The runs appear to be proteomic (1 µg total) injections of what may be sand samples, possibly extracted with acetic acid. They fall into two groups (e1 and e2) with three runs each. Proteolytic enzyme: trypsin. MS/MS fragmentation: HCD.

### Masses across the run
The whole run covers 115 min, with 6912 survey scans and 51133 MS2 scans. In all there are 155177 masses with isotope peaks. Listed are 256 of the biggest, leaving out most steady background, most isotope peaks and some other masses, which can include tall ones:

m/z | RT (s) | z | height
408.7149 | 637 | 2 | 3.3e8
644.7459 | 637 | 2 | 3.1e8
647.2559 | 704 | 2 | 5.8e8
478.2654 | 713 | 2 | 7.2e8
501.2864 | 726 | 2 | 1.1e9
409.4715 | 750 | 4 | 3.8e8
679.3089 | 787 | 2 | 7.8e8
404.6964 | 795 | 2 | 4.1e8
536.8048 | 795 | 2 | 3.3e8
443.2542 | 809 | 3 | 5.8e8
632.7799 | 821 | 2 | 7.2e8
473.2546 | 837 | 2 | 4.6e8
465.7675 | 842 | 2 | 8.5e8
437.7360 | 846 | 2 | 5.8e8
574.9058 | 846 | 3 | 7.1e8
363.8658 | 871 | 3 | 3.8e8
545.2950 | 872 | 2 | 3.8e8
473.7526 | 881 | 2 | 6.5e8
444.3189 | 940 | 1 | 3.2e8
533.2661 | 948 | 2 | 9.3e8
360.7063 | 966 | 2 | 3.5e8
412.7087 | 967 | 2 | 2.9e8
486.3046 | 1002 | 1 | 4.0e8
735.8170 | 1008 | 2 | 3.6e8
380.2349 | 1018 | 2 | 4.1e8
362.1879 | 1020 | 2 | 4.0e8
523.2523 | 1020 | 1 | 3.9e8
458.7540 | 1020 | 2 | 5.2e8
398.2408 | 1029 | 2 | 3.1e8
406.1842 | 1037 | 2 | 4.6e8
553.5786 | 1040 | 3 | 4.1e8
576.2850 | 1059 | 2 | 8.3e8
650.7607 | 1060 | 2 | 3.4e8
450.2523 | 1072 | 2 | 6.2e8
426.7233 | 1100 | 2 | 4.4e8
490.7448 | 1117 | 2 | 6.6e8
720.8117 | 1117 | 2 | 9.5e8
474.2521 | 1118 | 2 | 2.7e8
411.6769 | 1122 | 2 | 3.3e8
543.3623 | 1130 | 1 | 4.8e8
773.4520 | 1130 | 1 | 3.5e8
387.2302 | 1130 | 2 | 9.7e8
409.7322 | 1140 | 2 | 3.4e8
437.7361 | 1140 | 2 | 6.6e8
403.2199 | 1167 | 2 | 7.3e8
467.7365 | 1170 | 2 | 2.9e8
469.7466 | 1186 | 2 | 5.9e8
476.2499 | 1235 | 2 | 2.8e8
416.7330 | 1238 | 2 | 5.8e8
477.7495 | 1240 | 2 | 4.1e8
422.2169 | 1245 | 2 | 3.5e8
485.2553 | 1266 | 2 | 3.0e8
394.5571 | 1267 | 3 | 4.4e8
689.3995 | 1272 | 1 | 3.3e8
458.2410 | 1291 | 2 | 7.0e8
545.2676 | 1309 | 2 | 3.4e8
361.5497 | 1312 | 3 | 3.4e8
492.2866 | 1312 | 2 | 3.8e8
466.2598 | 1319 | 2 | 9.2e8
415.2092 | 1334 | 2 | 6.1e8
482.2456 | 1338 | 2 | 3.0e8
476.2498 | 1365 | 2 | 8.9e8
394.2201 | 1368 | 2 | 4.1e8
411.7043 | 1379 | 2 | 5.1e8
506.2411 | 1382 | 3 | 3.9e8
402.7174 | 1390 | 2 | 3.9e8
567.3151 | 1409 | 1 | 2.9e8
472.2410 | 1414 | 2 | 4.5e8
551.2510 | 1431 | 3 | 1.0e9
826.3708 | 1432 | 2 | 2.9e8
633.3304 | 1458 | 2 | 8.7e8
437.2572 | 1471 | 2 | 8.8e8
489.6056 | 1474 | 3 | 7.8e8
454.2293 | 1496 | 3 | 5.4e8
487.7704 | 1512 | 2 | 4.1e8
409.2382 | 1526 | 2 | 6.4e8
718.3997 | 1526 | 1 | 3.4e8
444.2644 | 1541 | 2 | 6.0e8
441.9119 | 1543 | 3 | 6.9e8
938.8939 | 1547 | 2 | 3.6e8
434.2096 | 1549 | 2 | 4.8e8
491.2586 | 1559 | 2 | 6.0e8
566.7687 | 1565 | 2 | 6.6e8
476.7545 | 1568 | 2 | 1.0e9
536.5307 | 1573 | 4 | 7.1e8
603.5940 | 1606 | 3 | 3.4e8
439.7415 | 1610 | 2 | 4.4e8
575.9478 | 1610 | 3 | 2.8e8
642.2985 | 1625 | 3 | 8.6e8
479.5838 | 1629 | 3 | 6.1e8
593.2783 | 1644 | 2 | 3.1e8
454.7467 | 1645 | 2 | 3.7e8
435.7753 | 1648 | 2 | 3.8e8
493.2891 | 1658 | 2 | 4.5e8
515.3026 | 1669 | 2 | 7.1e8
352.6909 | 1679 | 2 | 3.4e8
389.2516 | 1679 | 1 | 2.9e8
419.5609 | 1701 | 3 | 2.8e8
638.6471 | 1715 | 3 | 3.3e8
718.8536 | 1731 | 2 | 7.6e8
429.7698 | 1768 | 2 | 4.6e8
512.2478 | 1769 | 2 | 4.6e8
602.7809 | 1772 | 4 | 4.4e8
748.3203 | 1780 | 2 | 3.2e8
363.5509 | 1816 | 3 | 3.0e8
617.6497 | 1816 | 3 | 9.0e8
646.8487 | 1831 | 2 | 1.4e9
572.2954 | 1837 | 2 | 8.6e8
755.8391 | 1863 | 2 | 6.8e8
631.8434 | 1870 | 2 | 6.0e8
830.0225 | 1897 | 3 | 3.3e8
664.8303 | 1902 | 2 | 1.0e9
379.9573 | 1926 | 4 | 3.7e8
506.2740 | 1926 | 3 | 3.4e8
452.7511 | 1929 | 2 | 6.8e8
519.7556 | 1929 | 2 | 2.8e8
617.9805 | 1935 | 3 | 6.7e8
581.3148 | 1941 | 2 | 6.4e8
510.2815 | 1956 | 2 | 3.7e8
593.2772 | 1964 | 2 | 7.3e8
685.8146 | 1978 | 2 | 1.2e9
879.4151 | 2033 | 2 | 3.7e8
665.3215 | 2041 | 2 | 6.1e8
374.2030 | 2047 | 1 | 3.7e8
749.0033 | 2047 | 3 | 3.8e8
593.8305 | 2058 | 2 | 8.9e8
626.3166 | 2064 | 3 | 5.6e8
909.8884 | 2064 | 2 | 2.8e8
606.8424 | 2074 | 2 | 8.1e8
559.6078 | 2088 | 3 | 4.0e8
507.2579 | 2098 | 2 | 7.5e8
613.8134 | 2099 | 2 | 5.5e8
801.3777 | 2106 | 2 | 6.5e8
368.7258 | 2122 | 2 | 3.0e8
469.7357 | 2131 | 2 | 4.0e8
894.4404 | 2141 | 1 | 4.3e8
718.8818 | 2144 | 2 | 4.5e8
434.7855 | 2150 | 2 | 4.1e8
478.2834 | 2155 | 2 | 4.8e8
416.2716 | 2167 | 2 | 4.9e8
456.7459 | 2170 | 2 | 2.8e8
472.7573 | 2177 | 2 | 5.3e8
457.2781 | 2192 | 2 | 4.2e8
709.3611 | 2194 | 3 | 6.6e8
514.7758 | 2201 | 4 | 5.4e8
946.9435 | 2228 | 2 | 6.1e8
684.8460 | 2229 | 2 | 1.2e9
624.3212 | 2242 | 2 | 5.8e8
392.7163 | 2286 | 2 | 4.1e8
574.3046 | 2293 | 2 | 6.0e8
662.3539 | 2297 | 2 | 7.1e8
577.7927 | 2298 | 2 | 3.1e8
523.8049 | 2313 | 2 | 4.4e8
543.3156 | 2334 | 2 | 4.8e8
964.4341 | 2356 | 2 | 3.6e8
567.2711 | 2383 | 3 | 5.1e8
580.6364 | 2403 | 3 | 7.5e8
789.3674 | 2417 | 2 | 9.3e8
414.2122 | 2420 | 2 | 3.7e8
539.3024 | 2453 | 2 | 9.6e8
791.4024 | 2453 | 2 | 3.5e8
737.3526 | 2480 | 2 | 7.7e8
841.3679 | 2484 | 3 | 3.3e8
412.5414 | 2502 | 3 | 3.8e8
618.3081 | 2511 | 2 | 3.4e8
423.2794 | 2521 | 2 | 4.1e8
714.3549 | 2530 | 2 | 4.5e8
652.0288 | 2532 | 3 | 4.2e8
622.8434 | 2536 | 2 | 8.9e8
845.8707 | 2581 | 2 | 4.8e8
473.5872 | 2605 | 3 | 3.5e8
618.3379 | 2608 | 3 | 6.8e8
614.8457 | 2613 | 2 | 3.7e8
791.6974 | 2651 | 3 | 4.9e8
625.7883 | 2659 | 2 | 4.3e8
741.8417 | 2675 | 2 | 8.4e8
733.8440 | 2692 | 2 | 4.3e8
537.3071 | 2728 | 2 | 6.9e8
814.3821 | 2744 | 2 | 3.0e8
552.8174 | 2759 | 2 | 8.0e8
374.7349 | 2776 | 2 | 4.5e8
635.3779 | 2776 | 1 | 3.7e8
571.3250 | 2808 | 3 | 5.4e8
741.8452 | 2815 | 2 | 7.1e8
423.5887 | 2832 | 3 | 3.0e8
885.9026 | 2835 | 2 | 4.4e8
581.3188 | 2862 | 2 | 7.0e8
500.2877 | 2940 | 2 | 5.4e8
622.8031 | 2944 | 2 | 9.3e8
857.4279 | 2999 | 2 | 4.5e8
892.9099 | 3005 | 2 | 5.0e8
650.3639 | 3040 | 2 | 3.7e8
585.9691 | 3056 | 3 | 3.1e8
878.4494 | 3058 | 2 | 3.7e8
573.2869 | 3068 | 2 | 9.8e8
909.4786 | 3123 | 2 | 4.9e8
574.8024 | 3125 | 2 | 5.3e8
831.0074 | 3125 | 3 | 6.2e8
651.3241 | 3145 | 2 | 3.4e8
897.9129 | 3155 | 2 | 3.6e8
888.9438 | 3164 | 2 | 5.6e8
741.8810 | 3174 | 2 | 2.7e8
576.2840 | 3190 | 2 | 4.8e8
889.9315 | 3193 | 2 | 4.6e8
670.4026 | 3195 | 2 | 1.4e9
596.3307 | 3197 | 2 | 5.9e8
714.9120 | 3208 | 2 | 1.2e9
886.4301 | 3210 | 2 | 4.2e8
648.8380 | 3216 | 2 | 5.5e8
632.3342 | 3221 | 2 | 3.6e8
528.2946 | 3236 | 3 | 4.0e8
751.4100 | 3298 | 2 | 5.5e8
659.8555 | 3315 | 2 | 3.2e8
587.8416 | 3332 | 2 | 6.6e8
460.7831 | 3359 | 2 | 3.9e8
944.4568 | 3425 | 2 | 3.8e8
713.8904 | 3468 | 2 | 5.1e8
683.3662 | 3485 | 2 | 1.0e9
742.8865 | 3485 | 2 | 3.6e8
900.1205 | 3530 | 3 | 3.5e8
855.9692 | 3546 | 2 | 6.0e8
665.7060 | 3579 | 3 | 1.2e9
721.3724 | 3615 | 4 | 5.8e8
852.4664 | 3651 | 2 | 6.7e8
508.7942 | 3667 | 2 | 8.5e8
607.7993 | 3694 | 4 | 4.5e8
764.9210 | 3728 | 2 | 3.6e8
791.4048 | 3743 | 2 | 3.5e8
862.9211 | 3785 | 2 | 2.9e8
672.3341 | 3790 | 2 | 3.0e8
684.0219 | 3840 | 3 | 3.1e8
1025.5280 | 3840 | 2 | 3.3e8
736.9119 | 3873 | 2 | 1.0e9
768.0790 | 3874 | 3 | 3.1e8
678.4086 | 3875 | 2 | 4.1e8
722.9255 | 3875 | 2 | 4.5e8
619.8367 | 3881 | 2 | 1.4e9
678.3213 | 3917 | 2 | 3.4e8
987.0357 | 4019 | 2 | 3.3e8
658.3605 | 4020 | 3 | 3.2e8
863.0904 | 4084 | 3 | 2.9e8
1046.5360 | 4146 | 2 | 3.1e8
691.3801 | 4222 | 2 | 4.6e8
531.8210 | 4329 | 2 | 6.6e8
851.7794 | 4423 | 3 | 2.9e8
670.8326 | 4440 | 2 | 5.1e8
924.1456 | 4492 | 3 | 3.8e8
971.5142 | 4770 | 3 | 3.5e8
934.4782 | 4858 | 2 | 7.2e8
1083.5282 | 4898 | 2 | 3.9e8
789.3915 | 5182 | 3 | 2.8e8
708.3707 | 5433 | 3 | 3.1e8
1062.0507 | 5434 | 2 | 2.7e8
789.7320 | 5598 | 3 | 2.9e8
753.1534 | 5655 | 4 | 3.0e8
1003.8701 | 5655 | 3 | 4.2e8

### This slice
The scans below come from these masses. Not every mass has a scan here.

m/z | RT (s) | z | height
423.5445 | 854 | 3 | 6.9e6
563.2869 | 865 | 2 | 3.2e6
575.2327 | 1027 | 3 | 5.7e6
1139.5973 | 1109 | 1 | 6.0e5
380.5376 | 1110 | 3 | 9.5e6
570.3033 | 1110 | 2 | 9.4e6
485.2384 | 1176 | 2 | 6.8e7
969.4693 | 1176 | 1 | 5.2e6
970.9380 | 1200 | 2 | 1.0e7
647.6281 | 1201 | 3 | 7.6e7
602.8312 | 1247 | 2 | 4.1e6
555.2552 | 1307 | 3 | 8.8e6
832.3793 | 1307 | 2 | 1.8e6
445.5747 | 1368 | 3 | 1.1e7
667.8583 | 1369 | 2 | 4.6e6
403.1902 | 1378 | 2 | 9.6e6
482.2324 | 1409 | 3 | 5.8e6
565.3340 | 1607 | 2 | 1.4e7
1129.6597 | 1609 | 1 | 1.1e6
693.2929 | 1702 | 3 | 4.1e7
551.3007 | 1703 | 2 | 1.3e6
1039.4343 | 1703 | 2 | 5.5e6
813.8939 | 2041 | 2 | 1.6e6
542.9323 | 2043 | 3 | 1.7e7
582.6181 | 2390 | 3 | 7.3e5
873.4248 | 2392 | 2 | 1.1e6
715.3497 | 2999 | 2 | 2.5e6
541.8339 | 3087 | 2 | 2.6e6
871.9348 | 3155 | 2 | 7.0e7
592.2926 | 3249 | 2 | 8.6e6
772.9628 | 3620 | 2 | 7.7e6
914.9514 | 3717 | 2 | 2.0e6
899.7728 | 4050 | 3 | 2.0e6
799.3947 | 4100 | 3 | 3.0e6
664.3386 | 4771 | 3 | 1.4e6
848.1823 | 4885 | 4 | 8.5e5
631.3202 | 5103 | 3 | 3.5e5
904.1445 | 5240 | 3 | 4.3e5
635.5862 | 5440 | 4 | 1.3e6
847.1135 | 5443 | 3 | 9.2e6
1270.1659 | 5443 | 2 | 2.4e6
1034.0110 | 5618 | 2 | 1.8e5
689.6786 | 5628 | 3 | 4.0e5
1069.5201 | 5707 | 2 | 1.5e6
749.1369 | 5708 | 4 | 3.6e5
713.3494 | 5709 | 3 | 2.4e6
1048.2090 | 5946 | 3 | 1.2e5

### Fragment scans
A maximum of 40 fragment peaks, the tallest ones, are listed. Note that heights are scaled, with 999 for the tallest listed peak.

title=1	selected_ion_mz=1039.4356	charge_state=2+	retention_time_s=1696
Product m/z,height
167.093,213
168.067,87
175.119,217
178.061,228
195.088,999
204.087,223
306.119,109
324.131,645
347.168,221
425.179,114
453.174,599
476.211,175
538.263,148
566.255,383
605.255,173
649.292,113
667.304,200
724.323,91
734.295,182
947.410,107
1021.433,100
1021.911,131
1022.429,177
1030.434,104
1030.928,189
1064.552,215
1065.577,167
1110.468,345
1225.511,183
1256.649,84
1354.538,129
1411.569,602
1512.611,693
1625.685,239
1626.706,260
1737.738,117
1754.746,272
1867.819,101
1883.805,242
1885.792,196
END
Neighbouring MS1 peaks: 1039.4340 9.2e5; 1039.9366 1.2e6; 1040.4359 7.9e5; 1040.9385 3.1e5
Leading candidate: GHEELTGEDYNVEEEGDR, firm
Annotation:
a2 167.093
y1 175.119
b2 195.088
b3-H2O 306.119
b3 324.131
y3 347.168
a4 425.179
b4 453.174
y4 476.211
a5 538.263
b5 566.255
y5 605.255
b6-H2O 649.292
b6 667.304
b7 724.323
y6 734.295
y8 947.410
p-H2O^2 1030.434
p-NH3^2 1030.928
y9 1110.468
y10 1225.511
y11 1354.538
y12 1411.569
y13 1512.611
y14 1625.685
y15 1754.746
y16 1883.805

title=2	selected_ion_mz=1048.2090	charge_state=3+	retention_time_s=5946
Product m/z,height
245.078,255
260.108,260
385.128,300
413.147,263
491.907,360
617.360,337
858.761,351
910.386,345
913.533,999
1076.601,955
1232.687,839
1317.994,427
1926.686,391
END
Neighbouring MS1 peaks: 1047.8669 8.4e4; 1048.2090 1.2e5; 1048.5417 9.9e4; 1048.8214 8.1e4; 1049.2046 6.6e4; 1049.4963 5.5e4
Leading candidate: DETGVTTEVITEFSEASLGVYPVINTIEK as its M+1 isotope, tentative
Annotation:
b2 245.078
b4-H2O 385.128
y8 913.533
y9 1076.601
y11 1232.687

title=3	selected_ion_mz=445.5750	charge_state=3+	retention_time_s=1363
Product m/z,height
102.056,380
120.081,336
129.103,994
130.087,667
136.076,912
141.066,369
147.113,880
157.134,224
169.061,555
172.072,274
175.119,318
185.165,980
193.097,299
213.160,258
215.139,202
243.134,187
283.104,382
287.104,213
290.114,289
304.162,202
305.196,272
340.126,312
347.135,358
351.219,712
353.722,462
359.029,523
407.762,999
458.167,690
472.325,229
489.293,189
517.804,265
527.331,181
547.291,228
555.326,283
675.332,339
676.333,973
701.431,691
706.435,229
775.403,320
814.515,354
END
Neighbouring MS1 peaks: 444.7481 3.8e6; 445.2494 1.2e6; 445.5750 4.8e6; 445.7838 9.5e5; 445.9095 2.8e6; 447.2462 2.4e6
Leading candidate: EGNGYISRPTLK, good
Annotation:
a1 102.056
y1-H2O 129.103
y1-NH3 130.087
immonium Y 136.076
y1 147.113
b2-H2O 169.061
internal-GN 172.072
internal-TL 215.139
b3-H2O 283.104
b4-H2O 340.126
y6^2 351.219
y7^2 407.762
y8^2 489.293
y9^2 517.804
y6 701.431
y7 814.515

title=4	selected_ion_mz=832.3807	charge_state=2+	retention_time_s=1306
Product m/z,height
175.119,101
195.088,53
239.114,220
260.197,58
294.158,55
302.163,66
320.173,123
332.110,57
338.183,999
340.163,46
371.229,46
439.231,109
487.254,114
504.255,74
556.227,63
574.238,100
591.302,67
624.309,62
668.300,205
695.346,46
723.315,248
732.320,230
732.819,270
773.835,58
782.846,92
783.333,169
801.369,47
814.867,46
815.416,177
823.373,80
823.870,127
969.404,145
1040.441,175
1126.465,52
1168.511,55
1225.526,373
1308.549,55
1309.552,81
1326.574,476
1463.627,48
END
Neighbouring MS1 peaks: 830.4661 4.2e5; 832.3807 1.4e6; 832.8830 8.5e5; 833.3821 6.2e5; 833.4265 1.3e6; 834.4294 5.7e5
Leading candidate: VTHTGQAWDQSDYR, firm
Annotation:
y1 175.119
internal-TH 239.114
b3-H2O 320.173
b3 338.183
internal-THT 340.163
b4 439.231
b6 624.309
y5 668.300
b7 695.346
y12-H2O^2 723.315
y12^2 732.320
y12^2+i 732.819
y13-H2O^2 773.835
y13^2 782.846
y6 783.333
p-H2O^2 823.373
p-NH3^2 823.870
y7 969.404
y8 1040.441
y9 1168.511
y10 1225.526
b12-H2O 1308.549
b12-NH3 1309.552
b12 1326.574
y12 1463.627

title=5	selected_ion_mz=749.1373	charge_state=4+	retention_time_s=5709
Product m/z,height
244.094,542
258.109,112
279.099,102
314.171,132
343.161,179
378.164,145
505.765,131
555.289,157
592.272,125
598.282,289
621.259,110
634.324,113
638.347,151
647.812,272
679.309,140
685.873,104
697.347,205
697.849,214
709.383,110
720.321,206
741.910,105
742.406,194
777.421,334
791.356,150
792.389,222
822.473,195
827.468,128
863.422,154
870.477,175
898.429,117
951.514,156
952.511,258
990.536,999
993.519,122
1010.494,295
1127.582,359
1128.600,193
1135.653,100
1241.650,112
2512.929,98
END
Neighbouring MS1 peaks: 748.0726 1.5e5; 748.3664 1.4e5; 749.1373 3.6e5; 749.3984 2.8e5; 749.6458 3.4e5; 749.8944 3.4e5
Leading candidate: DQVYDVAADLYSVAIEIHPTAVLYGNR as its M+1 isotope, good
Annotation:
b2 244.094
internal-AAD 258.109
internal-YD 279.099
internal-AIE 314.171
b3 343.161
internal-VYD 378.164
y10-H2O^2 555.289
b5 621.259
b6 720.321
y13^2 741.910
y13^2+i 742.406
y14^2 777.421
b7 791.356
y16^2 870.477
y9 990.536
y10 1127.582
y21-NH3^2 1128.600

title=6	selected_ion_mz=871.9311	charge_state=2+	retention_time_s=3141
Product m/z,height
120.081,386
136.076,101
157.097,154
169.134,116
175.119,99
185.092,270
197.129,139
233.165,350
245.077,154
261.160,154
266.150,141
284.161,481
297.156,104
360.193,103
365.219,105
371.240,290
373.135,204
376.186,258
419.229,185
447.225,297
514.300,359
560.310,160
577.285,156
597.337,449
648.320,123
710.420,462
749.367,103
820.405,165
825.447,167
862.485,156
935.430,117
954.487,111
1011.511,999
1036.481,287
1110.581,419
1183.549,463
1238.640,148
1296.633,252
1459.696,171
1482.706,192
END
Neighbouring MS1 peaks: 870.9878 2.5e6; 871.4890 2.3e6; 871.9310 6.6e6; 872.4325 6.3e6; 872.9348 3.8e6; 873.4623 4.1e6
Leading candidate: SPVYLFTDATASDVEK, firm
Annotation:
immonium F 120.081
immonium Y 136.076
a2 157.097
internal-PV-CO 169.134
b2 185.092
internal-PV 197.129
b3-H2O 266.150
b3 284.161
internal-PVY 360.193
a4 419.229
b4 447.225
b5 560.310
y5 577.285
y6 648.320
y7 749.367
y8 820.405
y9 935.430
y10 1036.481
y11 1183.549
y12 1296.633
y13 1459.696
Probable co-eluting peptide: FLDEQVGEDLPEPVR/2 at m/z 871.93, with y1 175.119, b2 261.160, y3 371.240, b3 376.186, y5 597.337, y6 710.420, y7 825.447, y8 954.487, y9 1011.511, y10 1110.581, y11 1238.640, y13 1482.706

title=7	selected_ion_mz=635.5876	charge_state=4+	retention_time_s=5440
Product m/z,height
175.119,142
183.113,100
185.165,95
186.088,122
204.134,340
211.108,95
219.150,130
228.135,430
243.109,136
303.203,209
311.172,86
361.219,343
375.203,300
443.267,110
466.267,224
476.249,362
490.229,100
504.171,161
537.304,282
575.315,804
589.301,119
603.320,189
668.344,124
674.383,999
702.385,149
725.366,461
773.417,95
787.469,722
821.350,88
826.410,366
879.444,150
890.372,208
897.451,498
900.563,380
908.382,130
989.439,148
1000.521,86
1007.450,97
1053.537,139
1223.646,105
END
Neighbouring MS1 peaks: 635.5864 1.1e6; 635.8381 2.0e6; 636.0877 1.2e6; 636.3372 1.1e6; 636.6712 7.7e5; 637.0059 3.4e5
Leading candidate: LNFIDVATGSLGQGLGVATGMAYVGK, firm
Annotation:
internal-GQ 186.088
y2 204.134
b2-NH3 211.108
b2 228.135
internal-GQG 243.109
y3 303.203
b3 375.203
y4 466.267
internal-NFID 490.229
y5 537.304
b5 603.320
y6 668.344
b6 702.385
y7 725.366
b7 773.417
y8 826.410
y9-H2O 879.444
y9 897.451
y11 1053.537
y13 1223.646
Probable co-eluting peptide: FVC(cam)DLDASVLLVVDSVR/3 at m/z 636.34, with y1 175.119, y3 361.219, y4 476.249, y5 575.315, y6 674.383, y7 787.469, b7 821.350, b8 908.382, b9 1007.450

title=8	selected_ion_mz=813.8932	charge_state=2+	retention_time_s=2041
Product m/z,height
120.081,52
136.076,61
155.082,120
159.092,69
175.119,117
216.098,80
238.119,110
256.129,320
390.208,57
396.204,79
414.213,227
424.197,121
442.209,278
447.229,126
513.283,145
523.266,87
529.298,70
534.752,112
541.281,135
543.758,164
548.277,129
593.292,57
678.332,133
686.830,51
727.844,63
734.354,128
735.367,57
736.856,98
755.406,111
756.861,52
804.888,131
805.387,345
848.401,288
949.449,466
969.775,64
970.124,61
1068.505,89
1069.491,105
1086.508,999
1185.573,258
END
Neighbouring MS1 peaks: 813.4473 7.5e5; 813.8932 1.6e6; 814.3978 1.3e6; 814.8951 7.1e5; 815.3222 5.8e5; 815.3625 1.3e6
Leading candidate: PGTWVHTNWTGTGGR, firm
Annotation:
b2 155.082
immonium W 159.092
y1 175.119
internal-TN 216.098
b3-H2O 238.119
b3 256.129
y4 390.208
a4 414.213
b4-H2O 424.197
b4 442.209
y5 447.229
a5 513.283
b5-H2O 523.266
y10-H2O^2 534.752
b5 541.281
y10^2 543.758
y6 548.277
y11^2 593.292
b6 678.332
y13-H2O^2 727.844
y7 734.354
y13^2 736.856
y14-NH3^2 756.861
p-H2O^2 804.888
p-NH3^2 805.387
y8 848.401
y9 949.449
y10-H2O 1068.505
y10-NH3 1069.491
y10 1086.508
y11 1185.573

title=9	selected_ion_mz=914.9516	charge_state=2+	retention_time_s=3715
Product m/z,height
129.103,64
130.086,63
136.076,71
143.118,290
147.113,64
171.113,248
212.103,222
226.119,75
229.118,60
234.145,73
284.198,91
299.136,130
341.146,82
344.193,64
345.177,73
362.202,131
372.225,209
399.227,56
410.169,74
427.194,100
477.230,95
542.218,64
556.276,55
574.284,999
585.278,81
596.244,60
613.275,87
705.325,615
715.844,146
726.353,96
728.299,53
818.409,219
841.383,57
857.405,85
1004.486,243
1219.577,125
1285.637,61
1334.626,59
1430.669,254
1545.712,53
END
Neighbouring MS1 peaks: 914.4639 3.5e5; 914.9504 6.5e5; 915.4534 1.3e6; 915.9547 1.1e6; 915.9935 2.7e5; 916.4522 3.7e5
Leading candidate: GLLDPNSQWIMPDQSK, firm
Annotation:
y1-H2O 129.103
y1-NH3 130.086
a2 143.118
y1 147.113
b2 171.113
internal-PN 212.103
internal-LD 229.118
y2 234.145
b3 284.198
internal-PNS 299.136
internal-PDQ 341.146
y3-H2O 344.193
y3-NH3 345.177
y3 362.202
b4 399.227
internal-PNSQ 427.194
y4 477.230
y5-H2O 556.276
y5 574.284
internal-PNSQW 613.275
y6 705.325
y12^2 715.844
internal-PNSQWI 726.353
y7 818.409
y8 1004.486
y10 1219.577
y12 1430.669
y13 1545.712

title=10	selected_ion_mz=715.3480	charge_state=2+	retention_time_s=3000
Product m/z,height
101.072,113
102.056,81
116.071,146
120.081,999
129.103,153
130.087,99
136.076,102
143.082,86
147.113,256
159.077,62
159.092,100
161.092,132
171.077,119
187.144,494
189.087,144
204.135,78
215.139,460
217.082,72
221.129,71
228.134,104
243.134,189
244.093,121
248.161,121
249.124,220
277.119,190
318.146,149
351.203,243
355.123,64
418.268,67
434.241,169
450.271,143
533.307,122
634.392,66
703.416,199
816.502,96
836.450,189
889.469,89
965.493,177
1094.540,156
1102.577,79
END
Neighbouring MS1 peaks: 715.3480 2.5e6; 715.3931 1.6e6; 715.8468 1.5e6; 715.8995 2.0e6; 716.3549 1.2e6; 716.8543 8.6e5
Leading candidate: STFEESDALVGFK, firm
Annotation:
immonium E 102.056
immonium F 120.081
y1-H2O 129.103
y1-NH3 130.087
y1 147.113
a2 161.092
b2-H2O 171.077
b2 189.087
internal-ES 217.082
internal-TF-CO 221.129
internal-TF 249.124
internal-FE 277.119
b3-H2O 318.146
y3 351.203
y4 450.271
y6 634.392
y8 836.450
y9 965.493
y10 1094.540

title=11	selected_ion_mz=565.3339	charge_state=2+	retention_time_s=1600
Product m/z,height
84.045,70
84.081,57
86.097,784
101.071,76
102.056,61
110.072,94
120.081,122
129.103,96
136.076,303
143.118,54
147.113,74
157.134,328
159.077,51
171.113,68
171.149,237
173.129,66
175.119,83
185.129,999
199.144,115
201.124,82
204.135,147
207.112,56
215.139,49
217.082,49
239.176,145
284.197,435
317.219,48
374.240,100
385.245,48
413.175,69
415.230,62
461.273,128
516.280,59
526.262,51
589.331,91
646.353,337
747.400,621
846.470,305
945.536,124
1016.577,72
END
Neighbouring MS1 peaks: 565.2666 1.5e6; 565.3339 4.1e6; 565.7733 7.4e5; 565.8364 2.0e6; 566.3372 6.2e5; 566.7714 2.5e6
Leading candidate: IAVVTGGASGIGK, firm
Annotation:
immonium K-NH3 84.081
immonium L/I 86.097
y1-H2O 129.103
internal-AV-CO 143.118
y1 147.113
a2 157.134
internal-TG 159.077
internal-AV 171.113
internal-VV-CO 171.149
internal-VT-CO 173.129
b2 185.129
internal-VV 199.144
internal-VT 201.124
y2 204.135
b3 284.197
y3 317.219
y4 374.240
y5 461.273
y7 589.331
y8 646.353
y9 747.400
y10 846.470
y11 945.536
y12 1016.577

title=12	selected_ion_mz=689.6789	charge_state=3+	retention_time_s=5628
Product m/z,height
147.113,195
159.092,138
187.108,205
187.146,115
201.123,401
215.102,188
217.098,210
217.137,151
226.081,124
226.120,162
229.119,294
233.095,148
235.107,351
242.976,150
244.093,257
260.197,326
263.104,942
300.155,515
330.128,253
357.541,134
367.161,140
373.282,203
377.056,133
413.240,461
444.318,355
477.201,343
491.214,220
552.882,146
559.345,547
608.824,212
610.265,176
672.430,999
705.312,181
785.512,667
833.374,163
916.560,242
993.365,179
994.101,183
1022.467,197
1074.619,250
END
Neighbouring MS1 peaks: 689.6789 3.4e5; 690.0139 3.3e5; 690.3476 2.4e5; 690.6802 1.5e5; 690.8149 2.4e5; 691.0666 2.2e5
Leading candidate: FDVDLDQC(cam)GTMILDALIK, firm
Annotation:
y1 147.113
internal-DV-CO 187.108
y3^2 187.146
internal-DL-CO 201.123
internal-DV 215.102
internal-DL 229.119
internal-TM 233.095
a2 235.107
internal-DQ 244.093
y2 260.197
b2 263.104
internal-LDA 300.155
internal-DVD 330.128
y3 373.282
internal-ILDA 413.240
y4 444.318
b4 477.201
y5 559.345
y11-H2O^2 608.824
y6 672.430
b6 705.312
y7 785.512
b7 833.374
y8 916.560
y10 1074.619

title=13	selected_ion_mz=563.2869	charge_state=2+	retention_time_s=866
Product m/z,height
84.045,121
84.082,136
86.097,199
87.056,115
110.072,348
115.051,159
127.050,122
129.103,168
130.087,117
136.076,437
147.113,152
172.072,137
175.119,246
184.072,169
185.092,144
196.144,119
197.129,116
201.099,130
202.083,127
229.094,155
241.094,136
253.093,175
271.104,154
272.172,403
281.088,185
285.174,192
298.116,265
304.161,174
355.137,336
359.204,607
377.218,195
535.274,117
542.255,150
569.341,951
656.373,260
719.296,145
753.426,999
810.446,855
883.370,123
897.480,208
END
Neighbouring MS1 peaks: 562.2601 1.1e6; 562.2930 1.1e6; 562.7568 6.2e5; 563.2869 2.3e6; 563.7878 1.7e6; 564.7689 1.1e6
Leading candidate: GGGGSGPSPISPR, firm
Annotation:
immonium L/I 86.097
a2 87.056
b2 115.051
b3 172.072
y1 175.119
internal-GGS-H2O 184.072
internal-PS 185.092
a4 201.099
internal-GGS 202.083
b4 229.094
y2 272.172
b5-H2O 298.116
b6-H2O 355.137
y3 359.204
y7^2 377.218
y5 569.341
y6 656.373
y7 753.426
y8 810.446
y9 897.480

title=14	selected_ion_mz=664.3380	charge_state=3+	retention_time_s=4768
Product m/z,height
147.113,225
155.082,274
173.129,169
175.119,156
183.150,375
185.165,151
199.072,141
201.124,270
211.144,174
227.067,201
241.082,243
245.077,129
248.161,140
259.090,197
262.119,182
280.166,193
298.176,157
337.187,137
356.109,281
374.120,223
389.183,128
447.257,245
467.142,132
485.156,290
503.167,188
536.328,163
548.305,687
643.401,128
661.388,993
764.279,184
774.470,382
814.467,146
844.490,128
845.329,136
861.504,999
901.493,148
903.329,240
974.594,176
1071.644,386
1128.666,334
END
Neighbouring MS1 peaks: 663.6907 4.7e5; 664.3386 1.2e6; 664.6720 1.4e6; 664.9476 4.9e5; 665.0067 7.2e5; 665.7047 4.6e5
Leading candidate: EDEEFNVGPLSILTNSVK, firm
Annotation:
y1 147.113
internal-GP 155.082
internal-LS-CO 173.129
internal-PL-CO 183.150
internal-LS 201.124
internal-PL 211.144
b2-H2O 227.067
b2 245.077
internal-FN 262.119
internal-PLS-H2O 280.166
internal-PLS 298.176
b3-H2O 356.109
b3 374.120
y4 447.257
b4-H2O 485.156
b4 503.167
y10^2 536.328
y5 548.305
y6 661.388
b6 764.279
y7 774.470
b7-H2O 845.329
y8 861.504
y9 974.594
y10 1071.644
y11 1128.666

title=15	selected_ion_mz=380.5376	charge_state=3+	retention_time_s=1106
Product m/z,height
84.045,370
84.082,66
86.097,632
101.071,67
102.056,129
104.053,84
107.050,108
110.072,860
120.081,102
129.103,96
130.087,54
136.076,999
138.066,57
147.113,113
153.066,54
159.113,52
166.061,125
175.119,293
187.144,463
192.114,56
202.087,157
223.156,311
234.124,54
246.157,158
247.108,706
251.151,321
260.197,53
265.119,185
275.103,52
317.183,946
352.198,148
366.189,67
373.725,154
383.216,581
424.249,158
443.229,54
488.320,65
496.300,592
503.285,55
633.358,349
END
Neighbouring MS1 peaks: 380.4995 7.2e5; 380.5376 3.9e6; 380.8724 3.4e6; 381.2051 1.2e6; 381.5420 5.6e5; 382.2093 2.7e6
Leading candidate: EYTIHIHAR, firm
Annotation:
immonium E-H2O 84.045
immonium L/I 86.097
a1 102.056
immonium H 110.072
immonium Y 136.076
y1 175.119
y3^2 192.114
internal-IH-CO 223.156
y2 246.157
internal-IH 251.151
a2 265.119
b2-H2O 275.103
y5^2 317.183
internal-TIH 352.198
y3-NH3 366.189
y6^2 373.725
y3 383.216
y7^2 424.249
y4 496.300
y5 633.358

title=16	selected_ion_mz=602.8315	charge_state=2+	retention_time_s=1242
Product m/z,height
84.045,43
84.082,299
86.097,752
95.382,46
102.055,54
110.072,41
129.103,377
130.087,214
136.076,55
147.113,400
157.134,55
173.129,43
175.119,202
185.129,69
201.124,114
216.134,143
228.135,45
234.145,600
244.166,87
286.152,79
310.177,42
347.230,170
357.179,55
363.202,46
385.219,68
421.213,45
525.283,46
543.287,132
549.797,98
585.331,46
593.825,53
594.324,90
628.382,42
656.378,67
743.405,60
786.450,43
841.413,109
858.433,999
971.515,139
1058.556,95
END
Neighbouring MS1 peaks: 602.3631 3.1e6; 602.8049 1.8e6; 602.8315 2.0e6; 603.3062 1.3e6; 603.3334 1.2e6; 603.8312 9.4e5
Leading candidate: RVEASISDISK, firm
Annotation:
immonium E-H2O 84.045
immonium K-NH3 84.082
immonium L/I 86.097
immonium E 102.055
y1-H2O 129.103
y1-NH3 130.087
y1 147.113
internal-SI-CO 173.129
internal-SI 201.124
y2-H2O 216.134
y2 234.145
y3 347.230
b7-H2O^2 363.202
b3 385.219
b5-H2O 525.283
b5 543.287
p-H2O^2 593.825
p-NH3^2 594.324
a6 628.382
b6 656.378
b7 743.405
b8-NH3 841.413
b8 858.433
b9 971.515
b10 1058.556

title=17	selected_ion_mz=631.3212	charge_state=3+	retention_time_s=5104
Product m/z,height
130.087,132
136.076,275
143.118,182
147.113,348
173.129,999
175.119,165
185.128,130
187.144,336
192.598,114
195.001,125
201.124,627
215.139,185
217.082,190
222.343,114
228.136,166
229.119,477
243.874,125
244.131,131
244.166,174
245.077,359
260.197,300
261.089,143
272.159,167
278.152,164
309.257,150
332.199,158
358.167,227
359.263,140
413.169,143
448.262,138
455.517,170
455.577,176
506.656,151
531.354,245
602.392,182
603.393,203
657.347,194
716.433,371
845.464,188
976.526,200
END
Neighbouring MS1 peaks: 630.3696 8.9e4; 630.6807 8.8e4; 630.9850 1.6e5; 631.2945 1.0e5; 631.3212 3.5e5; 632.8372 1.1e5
Leading candidate: SIIDEVEEMENATAVLK as its M+1 isotope, firm
Annotation:
y1-NH3 130.087
y1 147.113
a2 173.129
b2 201.124
internal-DE-CO 217.082
internal-ID 229.119
internal-ATA 244.131
internal-DE 245.077
y2 260.197
internal-EM 261.089
internal-TAV 272.159
y3 359.263
y5 531.354
y6 602.392
y6+i 603.393
b6 657.347
y7 716.433
y8 845.464
y9 976.526

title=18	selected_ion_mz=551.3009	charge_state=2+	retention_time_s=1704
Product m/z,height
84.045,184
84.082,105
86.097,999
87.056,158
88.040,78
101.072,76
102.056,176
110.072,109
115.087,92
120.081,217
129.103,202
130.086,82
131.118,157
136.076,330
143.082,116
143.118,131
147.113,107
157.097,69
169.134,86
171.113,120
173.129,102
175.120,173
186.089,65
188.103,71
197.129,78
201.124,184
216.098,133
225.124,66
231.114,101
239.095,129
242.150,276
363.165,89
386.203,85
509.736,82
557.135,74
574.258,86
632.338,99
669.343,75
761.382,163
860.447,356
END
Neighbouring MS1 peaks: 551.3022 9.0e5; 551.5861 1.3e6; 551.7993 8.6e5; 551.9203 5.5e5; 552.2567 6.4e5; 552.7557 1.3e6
Leading candidate: LQVESLEQR, good / QLVEELQSR, speculative
More than one peptide fits the precursor and some of the fragments.
Annotation for the first candidate:
immonium E-H2O 84.045
immonium L/I 86.097
immonium Q 101.072
immonium E 102.056
y1 175.120
b2-NH3 225.124
b2 242.150
y5 632.338
y6 761.382
y7 860.447

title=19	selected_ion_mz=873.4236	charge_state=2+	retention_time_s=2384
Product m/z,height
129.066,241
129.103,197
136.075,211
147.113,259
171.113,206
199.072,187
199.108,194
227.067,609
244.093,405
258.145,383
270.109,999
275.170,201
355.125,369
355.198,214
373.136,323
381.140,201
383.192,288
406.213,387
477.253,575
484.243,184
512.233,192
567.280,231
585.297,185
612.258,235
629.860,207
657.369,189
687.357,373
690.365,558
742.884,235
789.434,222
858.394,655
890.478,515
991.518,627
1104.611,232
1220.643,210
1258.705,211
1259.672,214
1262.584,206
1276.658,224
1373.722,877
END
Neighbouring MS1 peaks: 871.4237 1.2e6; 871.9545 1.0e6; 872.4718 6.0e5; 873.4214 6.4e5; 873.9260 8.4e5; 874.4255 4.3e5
Leading candidate: EDQPGDLTTVNVAMQK, firm
Annotation:
y1-H2O 129.103
y1 147.113
internal-VA 171.113
b2-H2O 227.067
internal-DQ 244.093
y2-NH3 258.145
internal-PGD 270.109
y2 275.170
b3-H2O 355.125
b3 373.136
internal-PGDL 383.192
y3 406.213
y4 477.253
internal-PGDLT 484.243
y13^2 687.357
y6 690.365
y14-NH3^2 742.884
y7 789.434
y8 890.478
y9 991.518
y10 1104.611
y12 1276.658
y13 1373.722

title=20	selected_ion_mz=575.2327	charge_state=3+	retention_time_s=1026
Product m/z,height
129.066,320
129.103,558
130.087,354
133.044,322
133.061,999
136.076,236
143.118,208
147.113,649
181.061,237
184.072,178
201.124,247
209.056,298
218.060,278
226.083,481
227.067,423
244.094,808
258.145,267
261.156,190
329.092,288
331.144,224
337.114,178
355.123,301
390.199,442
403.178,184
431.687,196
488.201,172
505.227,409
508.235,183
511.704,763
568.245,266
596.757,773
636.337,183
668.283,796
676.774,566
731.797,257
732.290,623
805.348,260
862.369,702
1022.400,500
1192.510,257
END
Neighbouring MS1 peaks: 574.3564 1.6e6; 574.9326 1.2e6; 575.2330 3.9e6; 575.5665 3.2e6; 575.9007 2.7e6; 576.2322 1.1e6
Leading candidate: N(deam)QQC(cam)GLC(cam)GHYDNEK, good / NQ(deam)QC(cam)GLC(cam)GHYDNEK, speculative
These differ only in where the modification sits.
Annotation for the first candidate:
y1-H2O 129.103
y1-NH3 130.087
immonium C(cam) 133.044
immonium Y 136.076
y1 147.113
internal-C(cam)G 218.060
b2-H2O 226.083
b2-NH3 227.067
b2 244.094
y2-H2O 258.145
internal-C(cam)GL 331.144
b3-NH3 355.123
y3 390.199
y6^2 403.178
y7^2 431.687
y4-NH3 488.201
y4 505.227
y8^2 511.704
y9^2 568.245
y10^2 596.757
y5 668.283
y11^2 676.774
y12-H2O^2 731.797
y12-NH3^2 732.290
y6 805.348
y7 862.369
y8 1022.400
y10 1192.510

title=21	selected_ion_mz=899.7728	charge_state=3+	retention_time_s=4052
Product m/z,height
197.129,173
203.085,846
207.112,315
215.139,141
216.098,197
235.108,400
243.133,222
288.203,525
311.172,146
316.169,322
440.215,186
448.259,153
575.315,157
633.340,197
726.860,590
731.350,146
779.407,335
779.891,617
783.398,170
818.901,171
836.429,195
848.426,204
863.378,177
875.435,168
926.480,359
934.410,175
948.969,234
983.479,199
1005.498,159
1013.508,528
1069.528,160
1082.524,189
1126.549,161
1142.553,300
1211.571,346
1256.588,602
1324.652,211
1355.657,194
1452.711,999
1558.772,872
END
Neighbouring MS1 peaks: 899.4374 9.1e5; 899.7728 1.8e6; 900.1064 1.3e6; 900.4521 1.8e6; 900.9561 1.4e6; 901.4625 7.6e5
Leading candidate: MALENTAYMLPHIESFSQGQGMIK as its M+1 isotope, firm
Annotation:
b2 203.085
b3 316.169
y4 448.259
y6 633.340
b7 731.350
y14^2 779.891
y15^2 836.429
y8 848.426
y17^2 983.479
y19^2 1069.528
y10 1082.524
y20^2 1126.549
y11 1211.571
y12 1324.652
y14 1558.772

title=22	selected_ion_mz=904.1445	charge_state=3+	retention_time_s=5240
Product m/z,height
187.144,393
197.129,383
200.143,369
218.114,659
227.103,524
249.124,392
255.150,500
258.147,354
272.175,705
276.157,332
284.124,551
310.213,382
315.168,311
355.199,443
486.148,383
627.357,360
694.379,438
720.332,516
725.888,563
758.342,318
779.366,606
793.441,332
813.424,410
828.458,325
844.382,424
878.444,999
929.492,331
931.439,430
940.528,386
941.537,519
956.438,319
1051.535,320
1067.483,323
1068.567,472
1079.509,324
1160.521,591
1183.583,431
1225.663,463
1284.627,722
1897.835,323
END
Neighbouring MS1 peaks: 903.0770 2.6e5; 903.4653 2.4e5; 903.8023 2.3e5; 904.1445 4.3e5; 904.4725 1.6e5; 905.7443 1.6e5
Leading candidate: ITIPVGC(cam)STELSPEGVQFVSALFEK as its M+2 isotope, good
Annotation:
a2 187.144
b2-H2O 197.129
y2-H2O 258.147
y2 276.157
internal-PEG 284.124
b3-H2O 310.213
y6 694.379
y13^2 725.888
y7 793.441
b9 929.492
y8 940.528
y8+i 941.537
y9-NH3 1051.535
y9 1068.567

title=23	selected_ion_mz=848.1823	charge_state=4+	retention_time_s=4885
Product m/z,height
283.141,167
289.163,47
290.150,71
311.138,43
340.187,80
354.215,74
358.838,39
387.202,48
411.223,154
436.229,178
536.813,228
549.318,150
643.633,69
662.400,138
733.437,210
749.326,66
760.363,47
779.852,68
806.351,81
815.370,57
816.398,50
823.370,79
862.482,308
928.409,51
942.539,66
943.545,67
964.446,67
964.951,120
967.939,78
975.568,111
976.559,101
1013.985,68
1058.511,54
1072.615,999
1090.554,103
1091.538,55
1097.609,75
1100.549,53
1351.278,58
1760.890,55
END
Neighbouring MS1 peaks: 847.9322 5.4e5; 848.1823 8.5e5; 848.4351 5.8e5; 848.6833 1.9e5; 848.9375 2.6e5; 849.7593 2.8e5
Leading candidate: none found
Several fragments fit a peptide of similar m/z: FAAPANQC(cam)PIIHPDWESPQGVPIEAIIFGGR/4 at m/z 847.68, with y3 289.163, b3 290.150, b4 387.202, y4 436.229, y5 549.318, y6 662.400, y7 733.437, y8 862.482, y9 975.568, y10 1072.615

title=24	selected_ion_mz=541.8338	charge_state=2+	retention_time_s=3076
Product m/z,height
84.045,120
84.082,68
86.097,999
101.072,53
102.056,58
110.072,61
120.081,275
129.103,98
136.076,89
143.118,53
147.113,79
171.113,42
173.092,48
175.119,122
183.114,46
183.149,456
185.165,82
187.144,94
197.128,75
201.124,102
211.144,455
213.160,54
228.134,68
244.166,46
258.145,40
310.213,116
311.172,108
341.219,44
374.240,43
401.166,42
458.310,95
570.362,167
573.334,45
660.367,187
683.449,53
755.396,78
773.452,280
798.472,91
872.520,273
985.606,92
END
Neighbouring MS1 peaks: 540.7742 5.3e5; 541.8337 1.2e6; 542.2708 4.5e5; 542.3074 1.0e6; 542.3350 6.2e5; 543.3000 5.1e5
Leading candidate: PLVLSDIVAR, good
Annotation:
immonium L/I 86.097
internal-VA-CO 143.118
internal-VA 171.113
y1 175.119
internal-LS-H2O 183.114
a2 183.149
internal-LV-CO 185.165
internal-LS 201.124
b2 211.144
internal-LV 213.160
b3 310.213
y4 458.310
y5 573.334
y6 660.367
y7 773.452
y8 872.520
y9 985.606

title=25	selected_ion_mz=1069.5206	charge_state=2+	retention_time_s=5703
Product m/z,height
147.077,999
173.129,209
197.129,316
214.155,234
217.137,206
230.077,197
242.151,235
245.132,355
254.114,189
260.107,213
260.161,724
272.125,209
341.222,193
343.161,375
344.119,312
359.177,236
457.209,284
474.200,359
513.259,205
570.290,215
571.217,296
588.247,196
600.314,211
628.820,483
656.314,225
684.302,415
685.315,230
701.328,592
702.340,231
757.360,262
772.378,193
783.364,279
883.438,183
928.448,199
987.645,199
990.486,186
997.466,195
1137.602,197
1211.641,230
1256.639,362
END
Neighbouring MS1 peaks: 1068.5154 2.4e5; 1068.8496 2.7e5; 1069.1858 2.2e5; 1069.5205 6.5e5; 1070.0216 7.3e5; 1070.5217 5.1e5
Leading candidate: MLNDNIVQSLAGMMATTSLQ, good
Annotation:
y1 147.077
a2 217.137
internal-ND 230.077
y2-H2O 242.151
b2 245.132
internal-AGM 260.107
y2 260.161
internal-IVQ 341.222
internal-LND 343.161
internal-NDN 344.119
b3 359.177
b4 474.200
b5-NH3 571.217
b5 588.247
b6-NH3 684.302
b6 701.328
b7-NH3 783.364
b8 928.448
b9-H2O 997.466
b12 1256.639

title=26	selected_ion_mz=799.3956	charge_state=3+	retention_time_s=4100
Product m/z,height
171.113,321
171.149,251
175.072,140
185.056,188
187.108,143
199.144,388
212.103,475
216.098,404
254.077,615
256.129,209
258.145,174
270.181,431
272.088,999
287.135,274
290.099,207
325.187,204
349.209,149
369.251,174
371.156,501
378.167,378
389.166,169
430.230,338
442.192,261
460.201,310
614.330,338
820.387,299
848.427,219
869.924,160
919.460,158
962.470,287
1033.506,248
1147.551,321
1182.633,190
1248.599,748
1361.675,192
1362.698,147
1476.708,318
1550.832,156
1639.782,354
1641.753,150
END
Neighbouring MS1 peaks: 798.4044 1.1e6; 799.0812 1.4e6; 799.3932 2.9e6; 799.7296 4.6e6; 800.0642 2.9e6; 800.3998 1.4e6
Leading candidate: DSSVAVVVYDITNANSFHQTTK, firm
Annotation:
internal-VA 171.113
internal-VV-CO 171.149
a2 175.072
b2-H2O 185.056
internal-SV 187.108
internal-VV 199.144
internal-TN 216.098
internal-SVA 258.145
internal-VAV 270.181
b3-H2O 272.088
internal-TNA 287.135
b3 290.099
y3 349.209
internal-VAVV 369.251
b4-H2O 371.156
internal-VYD 378.167
b4 389.166
b5-H2O 442.192
b5 460.201
y5 614.330
y14^2 820.387
y7 848.427
y15^2 869.924
y16^2 919.460
y8 962.470
y9 1033.506
y10 1147.551
y11 1248.599
y12 1361.675
y13 1476.708
y14 1639.782

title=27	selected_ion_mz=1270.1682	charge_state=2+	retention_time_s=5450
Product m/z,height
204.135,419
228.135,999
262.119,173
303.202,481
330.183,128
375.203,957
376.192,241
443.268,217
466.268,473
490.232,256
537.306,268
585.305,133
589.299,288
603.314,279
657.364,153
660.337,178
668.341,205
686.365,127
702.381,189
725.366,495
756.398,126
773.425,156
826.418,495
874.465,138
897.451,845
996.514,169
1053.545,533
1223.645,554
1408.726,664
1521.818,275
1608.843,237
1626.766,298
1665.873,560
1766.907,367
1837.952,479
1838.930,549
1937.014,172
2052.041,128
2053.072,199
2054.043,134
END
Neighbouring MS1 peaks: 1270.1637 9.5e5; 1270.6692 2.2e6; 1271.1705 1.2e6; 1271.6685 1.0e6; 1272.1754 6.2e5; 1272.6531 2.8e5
The same neutral mass as scan 7, at another charge and at about the same time. Recurring here: that scan's y4, y5, y6, y7, y8, y9, y11 and y13.
Leading candidate: LNFIDVATGSLGQGLGVATGMAYVGK, firm
Annotation:
y2 204.135
b2 228.135
internal-NF 262.119
y3 303.202
b3 375.203
y4 466.268
internal-NFID 490.232
y5 537.306
b5-H2O 585.305
b5 603.314
y6 668.341
b6 702.381
y7 725.366
b7-NH3 756.398
b7 773.425
y8 826.418
b8 874.465
y9 897.451
y10 996.514
y11 1053.545
y13 1223.645
y15 1408.726
y16 1521.818
y17 1608.843
y18 1665.873
y19 1766.907
y20 1837.952
y21 1937.014
y22 2052.041

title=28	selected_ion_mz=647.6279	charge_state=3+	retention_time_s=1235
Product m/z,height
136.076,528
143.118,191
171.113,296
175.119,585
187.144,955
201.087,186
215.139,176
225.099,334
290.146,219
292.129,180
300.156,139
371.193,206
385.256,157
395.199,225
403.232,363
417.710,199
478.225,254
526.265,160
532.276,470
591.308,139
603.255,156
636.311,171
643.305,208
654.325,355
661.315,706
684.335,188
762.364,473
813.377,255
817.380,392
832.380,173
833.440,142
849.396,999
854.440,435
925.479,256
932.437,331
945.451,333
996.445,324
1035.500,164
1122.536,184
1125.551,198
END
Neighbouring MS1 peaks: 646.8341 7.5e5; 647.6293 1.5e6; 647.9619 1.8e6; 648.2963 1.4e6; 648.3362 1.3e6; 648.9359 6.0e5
Leading candidate: TISHSQYQM(ox)STEEIDR, firm
Annotation:
immonium Y 136.076
y1 175.119
a2 187.144
b2 215.139
internal-SH 225.099
y2 290.146
internal-QY 292.129
y3 403.232
b5 526.265
y4 532.276
b6-H2O 636.311
y5-H2O 643.305
b6 654.325
y5 661.315
y6 762.364
b7 817.380
y7-NH3 832.380
y7 849.396
y8-CH4SO 932.437
b8 945.451
y8 996.445
Probable co-eluting peptide: VAEAAGLGDHIDK/2 at m/z 648.33, with b2 171.113, b3 300.156, b4 371.193, y6 684.335, y8 854.440, y9 925.479, y11 1125.551

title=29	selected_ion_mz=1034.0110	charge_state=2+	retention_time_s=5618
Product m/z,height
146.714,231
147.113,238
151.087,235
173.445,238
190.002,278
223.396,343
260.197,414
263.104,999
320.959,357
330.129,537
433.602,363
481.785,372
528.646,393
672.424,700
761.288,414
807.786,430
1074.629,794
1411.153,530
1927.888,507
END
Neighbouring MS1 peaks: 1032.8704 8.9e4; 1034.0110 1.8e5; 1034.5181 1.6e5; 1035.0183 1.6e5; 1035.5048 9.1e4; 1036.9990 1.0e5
The same neutral mass as scan 12, in a different charge state and at about the same time. The peaks in common include that scan's b2, y1, y2, y6 and y10.
Leading candidate: FDVDLDQC(cam)GTMILDALIK, good
Annotation:
y1 147.113
y2 260.197
b2 263.104
internal-DVD 330.129
y6 672.424
y10 1074.629

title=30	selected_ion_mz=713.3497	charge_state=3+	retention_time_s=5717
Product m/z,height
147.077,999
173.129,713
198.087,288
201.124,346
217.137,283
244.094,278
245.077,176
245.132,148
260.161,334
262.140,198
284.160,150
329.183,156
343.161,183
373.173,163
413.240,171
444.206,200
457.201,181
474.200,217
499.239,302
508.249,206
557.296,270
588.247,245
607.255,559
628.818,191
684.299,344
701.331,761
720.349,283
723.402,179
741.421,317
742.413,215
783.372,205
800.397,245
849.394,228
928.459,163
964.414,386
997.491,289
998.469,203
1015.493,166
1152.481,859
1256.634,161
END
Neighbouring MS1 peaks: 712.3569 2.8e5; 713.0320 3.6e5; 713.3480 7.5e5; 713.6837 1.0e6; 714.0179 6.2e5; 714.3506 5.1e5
Same neutral mass as scan 25, at another charge and at about the same time. The peaks in common include scan 25's b2, b4, b5, b6, b8, b12, y1 and y2.
Leading candidate: MLNDNIVQSLAGMMATTSLQ, firm
Annotation:
y1 147.077
internal-SL-CO 173.129
internal-SL 201.124
a2 217.137
b2 245.132
y2 260.161
y3-H2O 329.183
internal-LND 343.161
b4 474.200
b5 588.247
b6-NH3 684.299
b6 701.331
b7-NH3 783.372
b7 800.397
b8 928.459
b9-NH3 998.469
b9 1015.493
b12 1256.634

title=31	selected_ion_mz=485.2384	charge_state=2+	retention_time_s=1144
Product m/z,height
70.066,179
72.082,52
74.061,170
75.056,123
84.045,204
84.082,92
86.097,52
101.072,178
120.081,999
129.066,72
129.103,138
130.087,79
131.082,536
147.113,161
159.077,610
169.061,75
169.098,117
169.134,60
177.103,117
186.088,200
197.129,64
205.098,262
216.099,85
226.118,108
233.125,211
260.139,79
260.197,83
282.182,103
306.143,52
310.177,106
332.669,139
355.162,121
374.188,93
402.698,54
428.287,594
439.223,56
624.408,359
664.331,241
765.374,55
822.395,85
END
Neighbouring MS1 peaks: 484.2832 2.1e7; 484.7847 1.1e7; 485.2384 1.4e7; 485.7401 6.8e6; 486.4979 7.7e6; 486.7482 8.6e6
Leading candidate: FGTPQEYK, firm
Annotation:
immonium P 70.066
immonium T 74.061
immonium E-H2O 84.045
immonium K-NH3 84.082
immonium Q 101.072
immonium F 120.081
y1-H2O 129.103
y1-NH3 130.087
y1 147.113
a2 177.103
b2 205.098
b3 306.143
y2 310.177
y5^2 332.669
internal-PQE 355.162
y6-H2O^2 374.188
y7-H2O^2 402.698
y3 439.223
y5 664.331
y6 765.374
y7 822.395

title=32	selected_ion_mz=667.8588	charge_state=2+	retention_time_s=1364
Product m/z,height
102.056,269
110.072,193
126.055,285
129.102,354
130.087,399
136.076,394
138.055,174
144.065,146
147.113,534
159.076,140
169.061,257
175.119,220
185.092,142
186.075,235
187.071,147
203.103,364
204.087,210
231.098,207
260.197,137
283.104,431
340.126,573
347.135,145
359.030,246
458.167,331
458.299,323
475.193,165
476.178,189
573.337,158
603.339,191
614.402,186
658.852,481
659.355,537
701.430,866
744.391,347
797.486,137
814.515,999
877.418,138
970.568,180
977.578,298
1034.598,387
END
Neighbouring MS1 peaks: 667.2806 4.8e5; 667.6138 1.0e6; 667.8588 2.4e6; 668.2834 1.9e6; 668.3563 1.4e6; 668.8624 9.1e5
The same neutral mass as scan 3, in a different charge state and at about the same time. The peaks in common include that scan's y1, y6 and y7.
Leading candidate: EGNGYISRPTLK, firm
Annotation:
a1 102.056
y1-H2O 129.102
y1-NH3 130.087
immonium Y 136.076
y1 147.113
a2 159.076
b2-H2O 169.061
b2 187.071
y2 260.197
b3-H2O 283.104
b4-H2O 340.126
y4 458.299
y11^2 603.339
y5 614.402
p-H2O^2 658.852
p-H2O^2+i 659.355
y6 701.430
y7-NH3 797.486
y7 814.515
b8 877.418
y8 977.578
y9 1034.598

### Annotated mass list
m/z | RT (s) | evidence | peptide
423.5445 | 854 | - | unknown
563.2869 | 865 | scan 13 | GGGGSGPSPISPR
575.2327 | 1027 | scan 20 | N(deam)QQC(cam)GLC(cam)GHYDNEK (site uncertain)
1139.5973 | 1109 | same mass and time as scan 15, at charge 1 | EYTIHIHAR
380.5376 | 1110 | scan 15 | EYTIHIHAR
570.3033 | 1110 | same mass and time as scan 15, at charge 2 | EYTIHIHAR
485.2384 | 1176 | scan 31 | FGTPQEYK
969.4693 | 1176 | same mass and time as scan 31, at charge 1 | FGTPQEYK
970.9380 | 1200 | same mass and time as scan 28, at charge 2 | TISHSQYQM(ox)STEEIDR
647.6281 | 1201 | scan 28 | TISHSQYQM(ox)STEEIDR
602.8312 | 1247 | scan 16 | RVEASISDISK
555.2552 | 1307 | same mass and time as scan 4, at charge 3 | VTHTGQAWDQSDYR
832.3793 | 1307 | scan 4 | VTHTGQAWDQSDYR
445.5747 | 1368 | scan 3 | EGNGYISRPTLK
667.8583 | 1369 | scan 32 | EGNGYISRPTLK
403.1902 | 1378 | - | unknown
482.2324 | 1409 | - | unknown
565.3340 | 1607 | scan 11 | IAVVTGGASGIGK
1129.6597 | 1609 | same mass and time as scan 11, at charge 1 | IAVVTGGASGIGK
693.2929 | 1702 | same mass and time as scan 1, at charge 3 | GHEELTGEDYNVEEEGDR
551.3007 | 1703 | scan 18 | LQVESLEQR
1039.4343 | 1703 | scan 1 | GHEELTGEDYNVEEEGDR
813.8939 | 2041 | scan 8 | PGTWVHTNWTGTGGR
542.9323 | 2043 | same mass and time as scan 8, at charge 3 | PGTWVHTNWTGTGGR
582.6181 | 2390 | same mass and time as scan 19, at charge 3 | EDQPGDLTTVNVAMQK
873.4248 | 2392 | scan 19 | EDQPGDLTTVNVAMQK
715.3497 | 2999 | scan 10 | STFEESDALVGFK
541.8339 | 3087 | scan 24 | PLVLSDIVAR
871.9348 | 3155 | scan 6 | SPVYLFTDATASDVEK
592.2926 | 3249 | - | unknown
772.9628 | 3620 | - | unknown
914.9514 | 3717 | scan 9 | GLLDPNSQWIMPDQSK
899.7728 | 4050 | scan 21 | MALENTAYMLPHIESFSQGQGMIK as its M+1 isotope
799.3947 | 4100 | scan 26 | DSSVAVVVYDITNANSFHQTTK
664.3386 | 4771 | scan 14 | EDEEFNVGPLSILTNSVK
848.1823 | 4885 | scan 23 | unknown
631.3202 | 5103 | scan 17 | SIIDEVEEMENATAVLK as its M+1 isotope
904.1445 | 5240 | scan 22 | ITIPVGC(cam)STELSPEGVQFVSALFEK as its M+2 isotope
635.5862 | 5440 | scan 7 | LNFIDVATGSLGQGLGVATGMAYVGK
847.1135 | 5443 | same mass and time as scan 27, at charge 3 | LNFIDVATGSLGQGLGVATGMAYVGK
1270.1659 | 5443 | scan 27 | LNFIDVATGSLGQGLGVATGMAYVGK
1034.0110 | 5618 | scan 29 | FDVDLDQC(cam)GTMILDALIK
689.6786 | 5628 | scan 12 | FDVDLDQC(cam)GTMILDALIK
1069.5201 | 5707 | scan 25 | MLNDNIVQSLAGMMATTSLQ
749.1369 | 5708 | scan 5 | DQVYDVAADLYSVAIEIHPTAVLYGNR as its M+1 isotope
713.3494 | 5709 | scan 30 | MLNDNIVQSLAGMMATTSLQ
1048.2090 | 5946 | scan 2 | DETGVTTEVITEFSEASLGVYPVINTIEK as its M+1 isotope (uncertain)